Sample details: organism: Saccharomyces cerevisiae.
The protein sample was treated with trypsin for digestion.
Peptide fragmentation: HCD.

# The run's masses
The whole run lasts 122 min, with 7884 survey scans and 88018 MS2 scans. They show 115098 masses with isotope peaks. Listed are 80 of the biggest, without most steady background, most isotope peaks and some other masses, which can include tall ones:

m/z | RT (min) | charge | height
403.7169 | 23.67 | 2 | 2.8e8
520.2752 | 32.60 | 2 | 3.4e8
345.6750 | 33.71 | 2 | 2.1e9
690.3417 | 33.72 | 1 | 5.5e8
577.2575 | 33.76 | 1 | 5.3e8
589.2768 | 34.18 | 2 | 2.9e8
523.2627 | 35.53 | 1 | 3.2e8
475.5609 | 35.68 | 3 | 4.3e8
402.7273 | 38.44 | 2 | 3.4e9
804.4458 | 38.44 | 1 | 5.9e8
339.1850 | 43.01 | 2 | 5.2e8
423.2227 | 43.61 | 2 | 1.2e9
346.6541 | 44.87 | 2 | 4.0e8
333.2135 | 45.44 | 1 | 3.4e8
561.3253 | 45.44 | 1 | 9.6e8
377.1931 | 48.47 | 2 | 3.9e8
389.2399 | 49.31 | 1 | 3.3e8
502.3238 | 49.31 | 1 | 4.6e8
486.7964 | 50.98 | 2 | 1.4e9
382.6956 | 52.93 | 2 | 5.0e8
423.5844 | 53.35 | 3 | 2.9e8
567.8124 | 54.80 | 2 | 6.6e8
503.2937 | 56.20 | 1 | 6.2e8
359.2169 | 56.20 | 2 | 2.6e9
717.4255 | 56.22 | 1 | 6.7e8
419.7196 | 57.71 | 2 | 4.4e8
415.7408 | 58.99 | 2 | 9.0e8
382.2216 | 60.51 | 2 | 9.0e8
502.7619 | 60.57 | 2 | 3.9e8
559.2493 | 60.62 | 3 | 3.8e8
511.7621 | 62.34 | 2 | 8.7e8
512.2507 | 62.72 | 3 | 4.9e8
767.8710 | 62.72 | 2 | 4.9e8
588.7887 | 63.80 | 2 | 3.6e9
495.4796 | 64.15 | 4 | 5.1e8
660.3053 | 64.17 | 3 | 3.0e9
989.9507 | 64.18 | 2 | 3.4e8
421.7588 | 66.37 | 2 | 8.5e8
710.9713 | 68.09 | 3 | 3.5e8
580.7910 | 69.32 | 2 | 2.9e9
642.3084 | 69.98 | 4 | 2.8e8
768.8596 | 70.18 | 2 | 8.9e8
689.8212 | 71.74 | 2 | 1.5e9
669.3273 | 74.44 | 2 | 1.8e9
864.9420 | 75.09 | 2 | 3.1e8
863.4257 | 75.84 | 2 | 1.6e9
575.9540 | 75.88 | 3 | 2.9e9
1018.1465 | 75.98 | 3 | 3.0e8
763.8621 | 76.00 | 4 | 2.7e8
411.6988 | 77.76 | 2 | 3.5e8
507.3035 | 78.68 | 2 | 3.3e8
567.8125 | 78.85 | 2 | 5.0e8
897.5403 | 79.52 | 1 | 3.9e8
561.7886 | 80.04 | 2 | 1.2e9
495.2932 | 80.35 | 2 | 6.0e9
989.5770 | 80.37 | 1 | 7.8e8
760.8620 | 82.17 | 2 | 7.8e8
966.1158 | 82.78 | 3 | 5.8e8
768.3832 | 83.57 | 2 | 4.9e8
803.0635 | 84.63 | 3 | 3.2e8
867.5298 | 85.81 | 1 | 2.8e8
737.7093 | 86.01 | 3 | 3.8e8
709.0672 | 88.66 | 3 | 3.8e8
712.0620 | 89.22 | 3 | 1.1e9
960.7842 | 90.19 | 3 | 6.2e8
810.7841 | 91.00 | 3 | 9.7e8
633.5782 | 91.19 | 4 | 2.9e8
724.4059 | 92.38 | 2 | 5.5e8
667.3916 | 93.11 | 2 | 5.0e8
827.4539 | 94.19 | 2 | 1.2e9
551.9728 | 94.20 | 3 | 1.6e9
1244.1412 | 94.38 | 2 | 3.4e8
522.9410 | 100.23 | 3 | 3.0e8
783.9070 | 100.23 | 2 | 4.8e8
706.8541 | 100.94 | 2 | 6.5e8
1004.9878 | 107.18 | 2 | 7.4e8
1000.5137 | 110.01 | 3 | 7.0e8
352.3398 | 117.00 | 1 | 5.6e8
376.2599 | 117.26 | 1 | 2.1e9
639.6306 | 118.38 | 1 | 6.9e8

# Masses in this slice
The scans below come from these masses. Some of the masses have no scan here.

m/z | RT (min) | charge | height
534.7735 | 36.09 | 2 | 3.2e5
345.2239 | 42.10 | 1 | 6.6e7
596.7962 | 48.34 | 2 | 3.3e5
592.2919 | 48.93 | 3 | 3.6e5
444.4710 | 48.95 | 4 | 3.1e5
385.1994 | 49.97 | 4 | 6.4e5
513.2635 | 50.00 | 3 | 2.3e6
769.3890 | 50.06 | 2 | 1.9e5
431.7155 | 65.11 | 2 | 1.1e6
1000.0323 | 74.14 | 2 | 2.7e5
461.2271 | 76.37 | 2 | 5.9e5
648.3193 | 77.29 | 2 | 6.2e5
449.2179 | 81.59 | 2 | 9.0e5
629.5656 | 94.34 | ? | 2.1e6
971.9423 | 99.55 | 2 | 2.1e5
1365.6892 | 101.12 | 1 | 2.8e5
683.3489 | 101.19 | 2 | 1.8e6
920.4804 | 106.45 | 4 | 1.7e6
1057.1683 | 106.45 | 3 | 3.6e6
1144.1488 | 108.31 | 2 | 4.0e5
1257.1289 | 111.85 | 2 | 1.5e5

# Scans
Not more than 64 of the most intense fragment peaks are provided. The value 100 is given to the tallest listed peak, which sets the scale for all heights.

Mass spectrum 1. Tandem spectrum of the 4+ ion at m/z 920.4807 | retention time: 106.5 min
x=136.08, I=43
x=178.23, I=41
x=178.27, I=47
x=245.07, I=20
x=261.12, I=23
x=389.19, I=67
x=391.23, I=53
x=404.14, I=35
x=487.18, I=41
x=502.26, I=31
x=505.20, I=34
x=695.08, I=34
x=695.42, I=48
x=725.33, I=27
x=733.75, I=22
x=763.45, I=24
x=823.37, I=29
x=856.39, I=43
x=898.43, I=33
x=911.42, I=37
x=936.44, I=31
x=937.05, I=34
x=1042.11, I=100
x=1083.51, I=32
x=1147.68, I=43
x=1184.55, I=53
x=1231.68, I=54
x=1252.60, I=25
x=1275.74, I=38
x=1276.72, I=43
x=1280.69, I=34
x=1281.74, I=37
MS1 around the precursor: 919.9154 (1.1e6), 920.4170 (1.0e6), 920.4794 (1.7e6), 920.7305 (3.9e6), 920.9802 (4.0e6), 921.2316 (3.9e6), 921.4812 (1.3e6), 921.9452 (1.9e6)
Peak labels: 136.08 Y immonium, 404.14 b3, 487.18 b4-H2O, 505.20 b4, 695.08 y19^3, 763.45 y14^2, 937.05 y17^2, 1042.11 y19^2, 1147.68 y10, 1275.74 y12
ID: (pyro)-QEYTNPYQLVDFDPLFISHLGAPKPLHVSLTR (prob. 60%) or something else (prob. 40%)

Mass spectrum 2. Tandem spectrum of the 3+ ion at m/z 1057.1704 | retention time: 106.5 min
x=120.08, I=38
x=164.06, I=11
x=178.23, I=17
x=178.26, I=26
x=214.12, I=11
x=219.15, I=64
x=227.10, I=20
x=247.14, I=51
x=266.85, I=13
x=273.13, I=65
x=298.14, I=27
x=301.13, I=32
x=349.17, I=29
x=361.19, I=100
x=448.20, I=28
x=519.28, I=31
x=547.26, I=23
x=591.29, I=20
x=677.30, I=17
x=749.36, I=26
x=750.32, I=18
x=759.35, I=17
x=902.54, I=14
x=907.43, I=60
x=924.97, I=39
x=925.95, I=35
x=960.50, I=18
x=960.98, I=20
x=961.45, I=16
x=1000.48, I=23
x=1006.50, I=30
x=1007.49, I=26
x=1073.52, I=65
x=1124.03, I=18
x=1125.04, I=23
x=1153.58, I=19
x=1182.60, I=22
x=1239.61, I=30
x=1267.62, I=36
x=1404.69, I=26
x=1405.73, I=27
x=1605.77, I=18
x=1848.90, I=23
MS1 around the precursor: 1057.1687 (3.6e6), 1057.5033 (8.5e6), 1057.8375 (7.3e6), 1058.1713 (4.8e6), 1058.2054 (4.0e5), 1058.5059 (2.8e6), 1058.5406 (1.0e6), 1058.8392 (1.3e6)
Peak labels: 120.08 F immonium, 214.12 VN internal, 219.15 a2, 227.10 PE internal, 247.14 b2, 298.14 PEA internal, 349.17 y3, 361.19 b3, 448.20 NWF internal, 547.26 b4, 591.29 y5, 677.30 b5-NH3, 749.36 y7, 907.43 y9, 924.97 y17^2, 1006.50 y10, 1073.52 y20^2, 1124.03 y21^2, 1153.58 y11, 1267.62 y12, 1404.69 y13, 1848.90 y17
ID: FVNWFNDTPEAPFSLHNFVSAGTELSDK (prob. 99%)

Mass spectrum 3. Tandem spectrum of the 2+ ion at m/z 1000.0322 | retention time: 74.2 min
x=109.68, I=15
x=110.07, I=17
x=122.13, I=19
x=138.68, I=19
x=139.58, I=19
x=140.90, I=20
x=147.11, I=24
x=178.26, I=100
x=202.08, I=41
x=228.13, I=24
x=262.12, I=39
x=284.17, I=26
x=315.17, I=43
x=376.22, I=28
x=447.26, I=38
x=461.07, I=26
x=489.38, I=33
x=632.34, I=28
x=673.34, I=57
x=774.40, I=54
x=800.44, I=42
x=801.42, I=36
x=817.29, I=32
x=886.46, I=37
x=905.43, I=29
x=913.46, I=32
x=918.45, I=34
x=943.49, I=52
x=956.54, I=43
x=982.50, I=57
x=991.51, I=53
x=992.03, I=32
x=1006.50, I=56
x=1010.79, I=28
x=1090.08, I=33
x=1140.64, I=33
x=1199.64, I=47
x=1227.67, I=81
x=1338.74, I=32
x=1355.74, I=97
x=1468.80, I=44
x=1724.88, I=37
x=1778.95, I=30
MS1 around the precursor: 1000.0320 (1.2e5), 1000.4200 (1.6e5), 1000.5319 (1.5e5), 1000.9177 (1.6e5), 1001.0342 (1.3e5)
Peak labels: 147.11 y1, 202.08 NS internal, 228.13 b2, 315.17 b3, 376.22 y3, 447.26 y4, 632.34 y6, 800.44 y8, 886.46 y17^2, 918.45 b18-NH3^2, 943.49 y18^2, 956.54 y9, 991.51 precursor-NH3^2, 1140.64 y11, 1199.64 b11, 1227.67 y12, 1355.74 y13, 1468.80 y14, 1724.88 b17
ID: INSSEIQSAIRPAGQATQK (prob. 99%)

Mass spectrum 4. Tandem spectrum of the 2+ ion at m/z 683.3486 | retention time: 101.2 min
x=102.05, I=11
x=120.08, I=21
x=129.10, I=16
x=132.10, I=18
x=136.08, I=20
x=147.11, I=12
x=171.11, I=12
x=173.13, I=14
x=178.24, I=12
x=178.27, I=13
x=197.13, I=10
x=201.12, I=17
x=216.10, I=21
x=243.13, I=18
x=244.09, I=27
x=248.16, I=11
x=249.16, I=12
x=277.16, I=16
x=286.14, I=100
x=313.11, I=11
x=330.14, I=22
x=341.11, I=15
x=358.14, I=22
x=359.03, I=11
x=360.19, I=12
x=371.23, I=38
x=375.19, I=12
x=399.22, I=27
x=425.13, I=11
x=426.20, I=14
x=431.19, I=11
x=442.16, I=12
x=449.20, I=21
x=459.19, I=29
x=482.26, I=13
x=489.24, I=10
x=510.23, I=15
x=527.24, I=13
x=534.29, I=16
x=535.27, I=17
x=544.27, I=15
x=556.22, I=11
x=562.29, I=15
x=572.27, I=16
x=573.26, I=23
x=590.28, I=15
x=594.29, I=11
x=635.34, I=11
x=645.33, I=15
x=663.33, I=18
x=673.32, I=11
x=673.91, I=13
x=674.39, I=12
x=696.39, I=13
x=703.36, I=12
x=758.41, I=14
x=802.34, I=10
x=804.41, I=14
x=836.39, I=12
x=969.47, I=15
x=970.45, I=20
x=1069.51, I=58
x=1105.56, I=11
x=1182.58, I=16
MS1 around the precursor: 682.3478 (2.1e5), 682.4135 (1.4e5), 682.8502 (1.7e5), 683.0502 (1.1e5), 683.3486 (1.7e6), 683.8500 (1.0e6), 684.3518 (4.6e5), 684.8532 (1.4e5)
Peak labels: 102.05 E immonium, 132.10 y1, 136.08 Y immonium, 171.11 b2, 243.13 y2-H2O, 286.14 b3, 330.14 TNN internal, 358.14 NNE internal, 371.23 a4, 375.19 y3, 399.22 b4, 449.20 GDIY internal, 459.19 TNNE internal, 534.29 a5, 544.27 b5-H2O, 562.29 b5, 572.27 y5-H2O, 573.26 y5-NH3, 590.28 y5, 635.34 a6, 645.33 b6-H2O, 663.33 b6, 703.36 y6, 758.41 b7-H2O, 804.41 y7, 1105.56 b10
ID: LGDIYTLTNNEL (prob. 99%)

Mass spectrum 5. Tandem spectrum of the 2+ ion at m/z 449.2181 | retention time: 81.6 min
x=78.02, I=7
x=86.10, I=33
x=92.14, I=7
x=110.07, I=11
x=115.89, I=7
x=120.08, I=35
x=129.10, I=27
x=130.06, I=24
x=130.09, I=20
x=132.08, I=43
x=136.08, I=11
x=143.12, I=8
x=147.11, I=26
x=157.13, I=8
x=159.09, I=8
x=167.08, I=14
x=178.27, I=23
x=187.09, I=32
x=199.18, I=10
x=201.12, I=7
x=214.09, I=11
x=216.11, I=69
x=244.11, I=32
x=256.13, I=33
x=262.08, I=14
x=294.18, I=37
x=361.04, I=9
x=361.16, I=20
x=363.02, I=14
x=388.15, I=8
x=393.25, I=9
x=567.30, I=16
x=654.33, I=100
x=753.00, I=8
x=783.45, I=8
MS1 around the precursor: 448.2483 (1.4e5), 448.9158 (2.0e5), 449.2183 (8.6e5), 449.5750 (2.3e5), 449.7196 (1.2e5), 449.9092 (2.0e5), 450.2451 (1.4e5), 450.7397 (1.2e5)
Peak labels: 120.08 F immonium, 129.10 y1-H2O, 130.09 y1-NH3, 147.11 y1, 159.09 W immonium, 216.11 a2, 244.11 b2, 262.08 SC[+71.0371] internal, 294.18 y2, 361.16 SC[+71.0371]V internal, 393.25 y3, 567.30 y4, 654.33 y5
ID: GWSC[+71.0371]VFK (prob. 90%)

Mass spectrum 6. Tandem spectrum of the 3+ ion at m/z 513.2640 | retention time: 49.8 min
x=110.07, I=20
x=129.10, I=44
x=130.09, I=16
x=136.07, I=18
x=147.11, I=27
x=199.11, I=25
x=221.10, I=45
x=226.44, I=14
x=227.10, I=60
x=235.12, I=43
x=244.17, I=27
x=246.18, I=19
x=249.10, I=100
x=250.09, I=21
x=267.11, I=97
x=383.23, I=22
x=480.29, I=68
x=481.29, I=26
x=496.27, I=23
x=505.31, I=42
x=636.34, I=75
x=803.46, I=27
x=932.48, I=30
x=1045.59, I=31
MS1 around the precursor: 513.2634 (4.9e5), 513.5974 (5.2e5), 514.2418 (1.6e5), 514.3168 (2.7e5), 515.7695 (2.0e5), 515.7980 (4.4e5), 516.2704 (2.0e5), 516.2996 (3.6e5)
Peak labels: 110.07 H immonium, 129.10 y1-H2O, 130.09 y1-NH3, 147.11 y1, 199.11 PE-CO internal, 227.10 PE internal, 235.12 HP internal, 246.18 y2, 249.10 b2-H2O, 267.11 b2, 383.23 y3, 480.29 y4, 636.34 y11^2, 803.46 y7, 932.48 y8, 1045.59 y9
ID: EHPEIESVHPHVK (prob. 99%)

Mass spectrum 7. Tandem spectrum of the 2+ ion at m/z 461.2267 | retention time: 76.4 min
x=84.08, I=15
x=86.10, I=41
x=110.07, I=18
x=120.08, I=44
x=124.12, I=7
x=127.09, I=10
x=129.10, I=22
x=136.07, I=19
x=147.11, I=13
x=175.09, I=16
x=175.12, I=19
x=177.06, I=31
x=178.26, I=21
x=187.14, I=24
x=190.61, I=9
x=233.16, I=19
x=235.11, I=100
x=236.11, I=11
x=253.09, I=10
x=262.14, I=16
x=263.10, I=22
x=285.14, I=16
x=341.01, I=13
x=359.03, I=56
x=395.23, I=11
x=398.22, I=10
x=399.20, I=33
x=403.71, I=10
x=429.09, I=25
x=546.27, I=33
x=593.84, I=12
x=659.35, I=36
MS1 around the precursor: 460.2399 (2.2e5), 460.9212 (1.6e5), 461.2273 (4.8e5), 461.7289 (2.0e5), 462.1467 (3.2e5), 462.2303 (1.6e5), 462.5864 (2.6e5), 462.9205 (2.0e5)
Peak labels: 84.08 K-NH3 immonium, 86.10 L/I immonium, 110.07 H immonium, 120.08 F immonium, 129.10 y1-H2O, 147.11 y1, 235.11 a2, 236.11 a2 13C, 253.09 HD internal, 262.14 y2, 263.10 b2, 285.14 FH internal, 398.22 LFH internal, 399.20 y3, 403.71 y6^2, 546.27 y4, 659.35 y5
ID: DFLFHDK (prob. 99%)

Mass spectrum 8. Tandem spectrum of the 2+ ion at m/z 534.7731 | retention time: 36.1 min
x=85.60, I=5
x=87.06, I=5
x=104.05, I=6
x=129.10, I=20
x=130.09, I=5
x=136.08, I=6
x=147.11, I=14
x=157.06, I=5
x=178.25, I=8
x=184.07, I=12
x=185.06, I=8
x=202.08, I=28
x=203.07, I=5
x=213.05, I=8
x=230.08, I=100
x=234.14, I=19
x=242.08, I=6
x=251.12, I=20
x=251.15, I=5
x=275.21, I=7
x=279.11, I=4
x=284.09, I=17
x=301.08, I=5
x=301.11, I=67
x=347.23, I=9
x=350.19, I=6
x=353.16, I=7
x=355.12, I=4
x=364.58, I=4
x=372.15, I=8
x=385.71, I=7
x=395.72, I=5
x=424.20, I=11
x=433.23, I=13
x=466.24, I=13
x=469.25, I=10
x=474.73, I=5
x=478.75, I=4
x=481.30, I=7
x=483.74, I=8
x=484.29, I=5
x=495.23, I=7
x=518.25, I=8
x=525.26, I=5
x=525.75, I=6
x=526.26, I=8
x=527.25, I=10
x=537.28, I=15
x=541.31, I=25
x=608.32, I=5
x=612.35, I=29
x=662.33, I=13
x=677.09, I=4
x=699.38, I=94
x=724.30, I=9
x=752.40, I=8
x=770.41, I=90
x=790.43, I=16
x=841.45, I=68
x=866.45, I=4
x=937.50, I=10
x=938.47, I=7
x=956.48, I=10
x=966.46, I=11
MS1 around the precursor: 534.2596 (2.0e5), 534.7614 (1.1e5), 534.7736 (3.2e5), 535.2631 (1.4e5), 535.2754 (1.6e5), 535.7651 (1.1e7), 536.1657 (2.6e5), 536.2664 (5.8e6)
Peak labels: 104.05 M immonium, 129.10 y1-H2O, 130.09 y1-NH3, 147.11 y1, 251.12 a2, 275.21 y2, 279.11 b2, 395.72 y6^2, 469.25 y7^2, 518.25 b4-H2O, 526.26 precursor-NH3^2, 662.33 y5, 790.43 y6, 937.50 y7
ID: MFKEEEKK (prob. 90%)
Probably mixed in: NDAASAGHISK/2 at m/z 535.76, with 230.08 b2, 234.14 y2, 301.11 b3, 347.23 y3, 372.15 b4, 484.29 y4, 541.31 y5, 612.35 y6, 699.38 y7, 724.30 b8, 770.41 y8, 841.45 y9, 956.48 y10

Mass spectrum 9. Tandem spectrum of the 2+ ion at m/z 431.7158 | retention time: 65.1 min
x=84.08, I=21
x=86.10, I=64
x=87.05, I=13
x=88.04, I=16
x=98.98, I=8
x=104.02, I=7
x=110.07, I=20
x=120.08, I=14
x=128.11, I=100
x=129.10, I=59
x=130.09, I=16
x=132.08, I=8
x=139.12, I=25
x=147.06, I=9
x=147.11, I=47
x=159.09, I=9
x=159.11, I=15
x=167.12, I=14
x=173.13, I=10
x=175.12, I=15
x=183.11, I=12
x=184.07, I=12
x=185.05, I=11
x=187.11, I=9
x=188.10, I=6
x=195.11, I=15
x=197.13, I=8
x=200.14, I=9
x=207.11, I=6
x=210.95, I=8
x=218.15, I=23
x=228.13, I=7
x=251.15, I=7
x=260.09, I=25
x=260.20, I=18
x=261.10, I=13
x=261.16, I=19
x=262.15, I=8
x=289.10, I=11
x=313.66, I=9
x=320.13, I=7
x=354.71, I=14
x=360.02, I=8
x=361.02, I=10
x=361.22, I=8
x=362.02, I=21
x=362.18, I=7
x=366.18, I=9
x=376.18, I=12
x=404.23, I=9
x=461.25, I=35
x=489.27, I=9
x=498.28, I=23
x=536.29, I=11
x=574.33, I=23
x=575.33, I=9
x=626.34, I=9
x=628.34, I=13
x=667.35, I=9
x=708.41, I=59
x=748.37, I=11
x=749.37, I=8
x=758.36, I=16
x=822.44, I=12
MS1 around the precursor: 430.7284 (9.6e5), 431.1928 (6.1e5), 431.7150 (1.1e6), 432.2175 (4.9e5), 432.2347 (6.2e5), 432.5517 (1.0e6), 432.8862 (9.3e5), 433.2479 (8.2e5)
Peak labels: 84.08 K-NH3 immonium, 86.10 L/I immonium, 87.05 a1, 129.10 y1-H2O, 130.09 y1-NH3, 147.11 y1, 200.14 y2-H2O, 218.15 y2, 261.10 a2, 289.10 b2, 366.18 y6-NH3^2, 404.23 y3, 461.25 y4, 574.33 y5, 748.37 y6
ID: NC[+71.0371]IGWAK (prob. 90%)

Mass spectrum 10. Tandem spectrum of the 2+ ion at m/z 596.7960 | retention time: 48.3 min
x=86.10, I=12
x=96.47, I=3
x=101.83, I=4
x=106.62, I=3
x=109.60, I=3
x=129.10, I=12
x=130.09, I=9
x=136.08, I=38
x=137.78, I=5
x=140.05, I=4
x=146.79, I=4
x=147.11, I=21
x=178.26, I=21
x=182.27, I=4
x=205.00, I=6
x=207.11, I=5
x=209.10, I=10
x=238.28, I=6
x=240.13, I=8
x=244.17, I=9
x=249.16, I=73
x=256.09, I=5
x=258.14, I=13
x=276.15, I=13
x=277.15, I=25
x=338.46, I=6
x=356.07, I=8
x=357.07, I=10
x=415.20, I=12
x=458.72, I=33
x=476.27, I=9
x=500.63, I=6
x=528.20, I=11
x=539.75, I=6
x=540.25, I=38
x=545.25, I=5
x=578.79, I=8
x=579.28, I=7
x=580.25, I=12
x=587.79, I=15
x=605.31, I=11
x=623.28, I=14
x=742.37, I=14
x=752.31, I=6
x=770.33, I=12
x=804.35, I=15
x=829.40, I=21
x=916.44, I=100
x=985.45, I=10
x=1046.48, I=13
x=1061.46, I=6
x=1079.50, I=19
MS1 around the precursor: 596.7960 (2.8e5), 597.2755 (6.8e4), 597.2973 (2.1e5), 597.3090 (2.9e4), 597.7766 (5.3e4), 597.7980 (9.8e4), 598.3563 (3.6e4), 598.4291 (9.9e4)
Peak labels: 86.10 L/I immonium, 129.10 y1-H2O, 130.09 y1-NH3, 136.08 Y immonium, 147.11 y1, 249.16 a2, 258.14 y2-H2O, 276.15 y2, 277.15 b2, 415.20 y7^2, 458.72 y8^2, 476.27 y4, 540.25 y9^2, 587.79 precursor-H2O^2, 605.31 y5, 742.37 y6, 804.35 b7, 829.40 y7, 916.44 y8, 1046.48 b9, 1079.50 y9
ID: LYSSHESIEK (prob. 99%)

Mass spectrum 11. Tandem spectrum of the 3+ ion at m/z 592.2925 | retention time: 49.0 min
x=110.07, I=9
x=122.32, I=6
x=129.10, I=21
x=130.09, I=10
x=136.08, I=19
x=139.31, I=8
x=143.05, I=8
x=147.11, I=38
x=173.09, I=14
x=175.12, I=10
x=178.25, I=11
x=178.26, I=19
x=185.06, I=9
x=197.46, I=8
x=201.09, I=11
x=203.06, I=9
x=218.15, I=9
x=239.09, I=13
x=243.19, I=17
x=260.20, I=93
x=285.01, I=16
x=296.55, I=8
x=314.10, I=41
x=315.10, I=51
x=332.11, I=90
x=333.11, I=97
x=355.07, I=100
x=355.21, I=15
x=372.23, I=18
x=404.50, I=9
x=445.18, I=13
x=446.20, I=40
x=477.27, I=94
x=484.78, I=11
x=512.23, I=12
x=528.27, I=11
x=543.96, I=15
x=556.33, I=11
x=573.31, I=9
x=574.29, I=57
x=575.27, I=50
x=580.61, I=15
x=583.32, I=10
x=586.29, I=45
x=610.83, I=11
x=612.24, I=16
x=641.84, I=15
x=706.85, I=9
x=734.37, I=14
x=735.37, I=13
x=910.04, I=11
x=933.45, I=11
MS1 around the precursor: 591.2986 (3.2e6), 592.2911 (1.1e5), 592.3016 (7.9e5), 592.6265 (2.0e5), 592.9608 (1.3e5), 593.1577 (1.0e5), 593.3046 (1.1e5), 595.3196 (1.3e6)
Peak labels: 110.07 H immonium, 129.10 y1-H2O, 130.09 y1-NH3, 136.08 Y immonium, 147.11 y1, 173.09 a2, 201.09 b2, 218.15 y2, 355.21 y3, 573.31 y10^2, 586.29 precursor-H2O^3, 612.24 b5-H2O, 641.84 y11^2, 734.37 y6, 933.45 y8
ID: EAYEHVLAQNQHHAK (prob. 99%)

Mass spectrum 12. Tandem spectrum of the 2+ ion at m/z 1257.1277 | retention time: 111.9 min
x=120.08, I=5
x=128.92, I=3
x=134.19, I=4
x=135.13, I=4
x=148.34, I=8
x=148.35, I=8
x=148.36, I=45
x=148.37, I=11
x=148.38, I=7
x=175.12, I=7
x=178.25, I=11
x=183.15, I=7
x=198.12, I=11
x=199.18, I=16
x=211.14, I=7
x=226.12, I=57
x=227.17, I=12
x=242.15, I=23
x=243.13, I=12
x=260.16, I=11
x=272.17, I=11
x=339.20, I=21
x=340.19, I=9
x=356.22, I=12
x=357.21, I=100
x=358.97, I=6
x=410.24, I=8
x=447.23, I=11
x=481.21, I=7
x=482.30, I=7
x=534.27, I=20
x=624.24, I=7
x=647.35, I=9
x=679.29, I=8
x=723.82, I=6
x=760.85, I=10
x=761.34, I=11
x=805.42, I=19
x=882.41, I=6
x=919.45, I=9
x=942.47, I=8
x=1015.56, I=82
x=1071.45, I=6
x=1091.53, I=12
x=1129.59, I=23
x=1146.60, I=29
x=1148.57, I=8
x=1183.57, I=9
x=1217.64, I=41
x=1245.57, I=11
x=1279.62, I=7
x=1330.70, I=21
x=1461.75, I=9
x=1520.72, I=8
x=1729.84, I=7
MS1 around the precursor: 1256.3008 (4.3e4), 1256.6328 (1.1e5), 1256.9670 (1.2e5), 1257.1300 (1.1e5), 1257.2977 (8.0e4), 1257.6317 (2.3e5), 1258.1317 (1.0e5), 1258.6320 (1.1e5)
Peak labels: 120.08 F immonium, 199.18 a2, 227.17 b2, 356.22 b3, 447.23 y4, 481.21 EFGF internal, 482.30 PISAL internal, 534.27 y5, 647.35 y6, 805.42 y8, 1015.56 y10, 1146.60 y11, 1217.64 y12, 1330.70 y13, 1461.75 y14
ID: LIEFGFTDEMIAMPISALSGGWK (prob. 99%)

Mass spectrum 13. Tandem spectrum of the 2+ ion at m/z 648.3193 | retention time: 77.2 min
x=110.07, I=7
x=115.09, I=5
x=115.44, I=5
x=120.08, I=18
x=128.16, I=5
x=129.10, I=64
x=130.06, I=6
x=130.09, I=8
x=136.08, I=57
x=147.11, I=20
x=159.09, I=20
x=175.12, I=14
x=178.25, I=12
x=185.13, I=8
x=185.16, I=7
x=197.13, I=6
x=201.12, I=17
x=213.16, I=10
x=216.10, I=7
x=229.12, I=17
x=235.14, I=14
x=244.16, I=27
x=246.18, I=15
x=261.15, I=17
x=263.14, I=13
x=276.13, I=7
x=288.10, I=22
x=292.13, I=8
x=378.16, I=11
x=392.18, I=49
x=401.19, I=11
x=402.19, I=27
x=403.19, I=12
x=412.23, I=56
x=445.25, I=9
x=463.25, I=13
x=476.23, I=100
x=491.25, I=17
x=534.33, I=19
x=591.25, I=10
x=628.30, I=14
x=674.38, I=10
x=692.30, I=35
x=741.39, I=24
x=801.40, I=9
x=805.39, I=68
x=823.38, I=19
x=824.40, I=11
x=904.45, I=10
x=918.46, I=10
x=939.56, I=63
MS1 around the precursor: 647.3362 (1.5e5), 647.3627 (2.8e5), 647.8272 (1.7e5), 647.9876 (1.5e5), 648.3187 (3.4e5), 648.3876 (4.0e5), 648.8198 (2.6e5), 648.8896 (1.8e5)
Peak labels: 136.08 Y immonium, 175.12 y1, 201.12 a2, 229.12 b2, 378.16 DYV internal, 392.18 b3, 412.23 y4-CH4SO, 463.25 a4, 476.23 y4, 491.25 b4, 591.25 y5, 628.30 y6-CH4SO, 692.30 y6, 741.39 y7-CH4SO, 805.39 y7, 904.45 y8
ID: LDYVLTDPGM(ox)R (prob. 98%)

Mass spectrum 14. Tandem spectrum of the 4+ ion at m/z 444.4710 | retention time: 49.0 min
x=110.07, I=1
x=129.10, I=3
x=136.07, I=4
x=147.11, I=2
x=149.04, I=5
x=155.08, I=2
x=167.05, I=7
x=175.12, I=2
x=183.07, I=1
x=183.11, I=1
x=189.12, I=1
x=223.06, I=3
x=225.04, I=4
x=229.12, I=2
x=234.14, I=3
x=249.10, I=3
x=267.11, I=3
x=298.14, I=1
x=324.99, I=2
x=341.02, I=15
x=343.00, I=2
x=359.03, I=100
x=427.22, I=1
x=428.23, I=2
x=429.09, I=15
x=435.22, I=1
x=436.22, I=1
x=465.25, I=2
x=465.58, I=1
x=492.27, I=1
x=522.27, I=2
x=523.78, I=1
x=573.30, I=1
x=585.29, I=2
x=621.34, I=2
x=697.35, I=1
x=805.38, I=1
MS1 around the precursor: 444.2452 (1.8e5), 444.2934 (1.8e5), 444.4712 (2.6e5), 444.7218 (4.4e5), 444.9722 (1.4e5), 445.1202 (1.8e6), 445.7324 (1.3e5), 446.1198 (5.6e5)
Peak labels: 110.07 H immonium, 129.10 y1-H2O, 136.07 Y immonium, 147.11 y1, 183.07 b2-H2O, 428.23 y11^3, 492.27 y4, 523.78 y9^2, 573.30 y10^2, 697.35 y12-H2O^2
ID: EAYEHVLAQNQHHAK (prob. 90%)

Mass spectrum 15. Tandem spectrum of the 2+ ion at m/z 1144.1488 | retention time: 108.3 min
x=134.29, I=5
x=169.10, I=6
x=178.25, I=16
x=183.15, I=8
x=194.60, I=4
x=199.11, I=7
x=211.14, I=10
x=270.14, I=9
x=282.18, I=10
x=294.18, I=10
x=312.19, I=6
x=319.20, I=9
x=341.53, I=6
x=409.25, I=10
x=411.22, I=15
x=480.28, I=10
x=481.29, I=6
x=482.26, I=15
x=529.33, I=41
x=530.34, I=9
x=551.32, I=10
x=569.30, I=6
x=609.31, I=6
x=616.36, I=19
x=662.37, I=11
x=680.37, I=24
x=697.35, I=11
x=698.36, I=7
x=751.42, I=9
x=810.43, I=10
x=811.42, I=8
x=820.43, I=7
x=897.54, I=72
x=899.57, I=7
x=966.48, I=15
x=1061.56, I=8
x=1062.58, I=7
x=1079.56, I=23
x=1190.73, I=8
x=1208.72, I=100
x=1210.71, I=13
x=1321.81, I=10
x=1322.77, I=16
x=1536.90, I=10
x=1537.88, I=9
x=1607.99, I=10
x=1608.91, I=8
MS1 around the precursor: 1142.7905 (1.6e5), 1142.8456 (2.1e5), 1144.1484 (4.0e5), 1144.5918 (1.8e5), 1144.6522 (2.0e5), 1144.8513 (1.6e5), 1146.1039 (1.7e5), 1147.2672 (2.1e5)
Peak labels: 169.10 b2, 183.15 PL-CO internal, 199.11 PT internal, 211.14 PL internal, 270.14 b3, 282.18 PLA internal, 294.18 TPL-H2O internal, 312.19 TPL internal, 319.20 y3, 409.25 PTPL internal, 411.22 PLAE internal, 480.28 b5, 529.33 y5, 551.32 b6, 616.36 y6, 680.37 b7, 820.43 b9-H2O, 897.54 y9, 966.48 b10, 1061.56 b11-H2O, 1079.56 b11, 1190.73 y12-H2O, 1208.72 y12, 1321.81 y13, 1536.90 y15
ID: APTPLAEASQIPTIPALSPLTAK (prob. 99%)

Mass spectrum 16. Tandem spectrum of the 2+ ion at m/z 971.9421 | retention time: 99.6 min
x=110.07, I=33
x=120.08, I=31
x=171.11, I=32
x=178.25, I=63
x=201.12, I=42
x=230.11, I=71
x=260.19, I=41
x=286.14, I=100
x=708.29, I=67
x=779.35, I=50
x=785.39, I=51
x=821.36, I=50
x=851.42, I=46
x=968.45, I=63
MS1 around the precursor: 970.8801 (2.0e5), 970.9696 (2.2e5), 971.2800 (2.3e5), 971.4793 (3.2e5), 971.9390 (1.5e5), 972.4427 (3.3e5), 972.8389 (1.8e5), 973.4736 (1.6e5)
Peak labels: 120.08 F immonium, 171.11 b2, 201.12 LS internal, 286.14 b3, 708.29 y6, 821.36 y7, 968.45 y8
ID: VADLSDC[+71.0371]SLFIMDEADK (prob. 90%)

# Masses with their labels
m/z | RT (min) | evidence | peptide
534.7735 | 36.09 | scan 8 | MFKEEEKK
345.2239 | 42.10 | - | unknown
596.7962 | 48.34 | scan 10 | LYSSHESIEK
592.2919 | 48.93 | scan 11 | EAYEHVLAQNQHHAK
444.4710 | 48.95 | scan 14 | EAYEHVLAQNQHHAK
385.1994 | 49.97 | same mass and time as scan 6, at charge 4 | EHPEIESVHPHVK
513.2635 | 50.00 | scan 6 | EHPEIESVHPHVK
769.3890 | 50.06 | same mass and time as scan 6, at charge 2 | EHPEIESVHPHVK
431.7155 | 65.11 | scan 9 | NC[+71.0371]IGWAK
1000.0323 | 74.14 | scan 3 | INSSEIQSAIRPAGQATQK
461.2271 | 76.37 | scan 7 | DFLFHDK
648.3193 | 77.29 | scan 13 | LDYVLTDPGM(ox)R
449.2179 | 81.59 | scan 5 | GWSC[+71.0371]VFK
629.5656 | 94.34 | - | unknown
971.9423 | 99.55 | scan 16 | VADLSDC[+71.0371]SLFIMDEADK
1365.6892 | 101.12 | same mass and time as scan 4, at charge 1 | LGDIYTLTNNEL
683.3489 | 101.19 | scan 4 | LGDIYTLTNNEL
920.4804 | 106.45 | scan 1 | (pyro)-QEYTNPYQLVDFDPLFISHLGAPKPLHVSLTR (uncertain)
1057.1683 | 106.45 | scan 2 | FVNWFNDTPEAPFSLHNFVSAGTELSDK
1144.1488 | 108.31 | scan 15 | APTPLAEASQIPTIPALSPLTAK
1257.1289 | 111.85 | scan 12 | LIEFGFTDEMIAMPISALSGGWK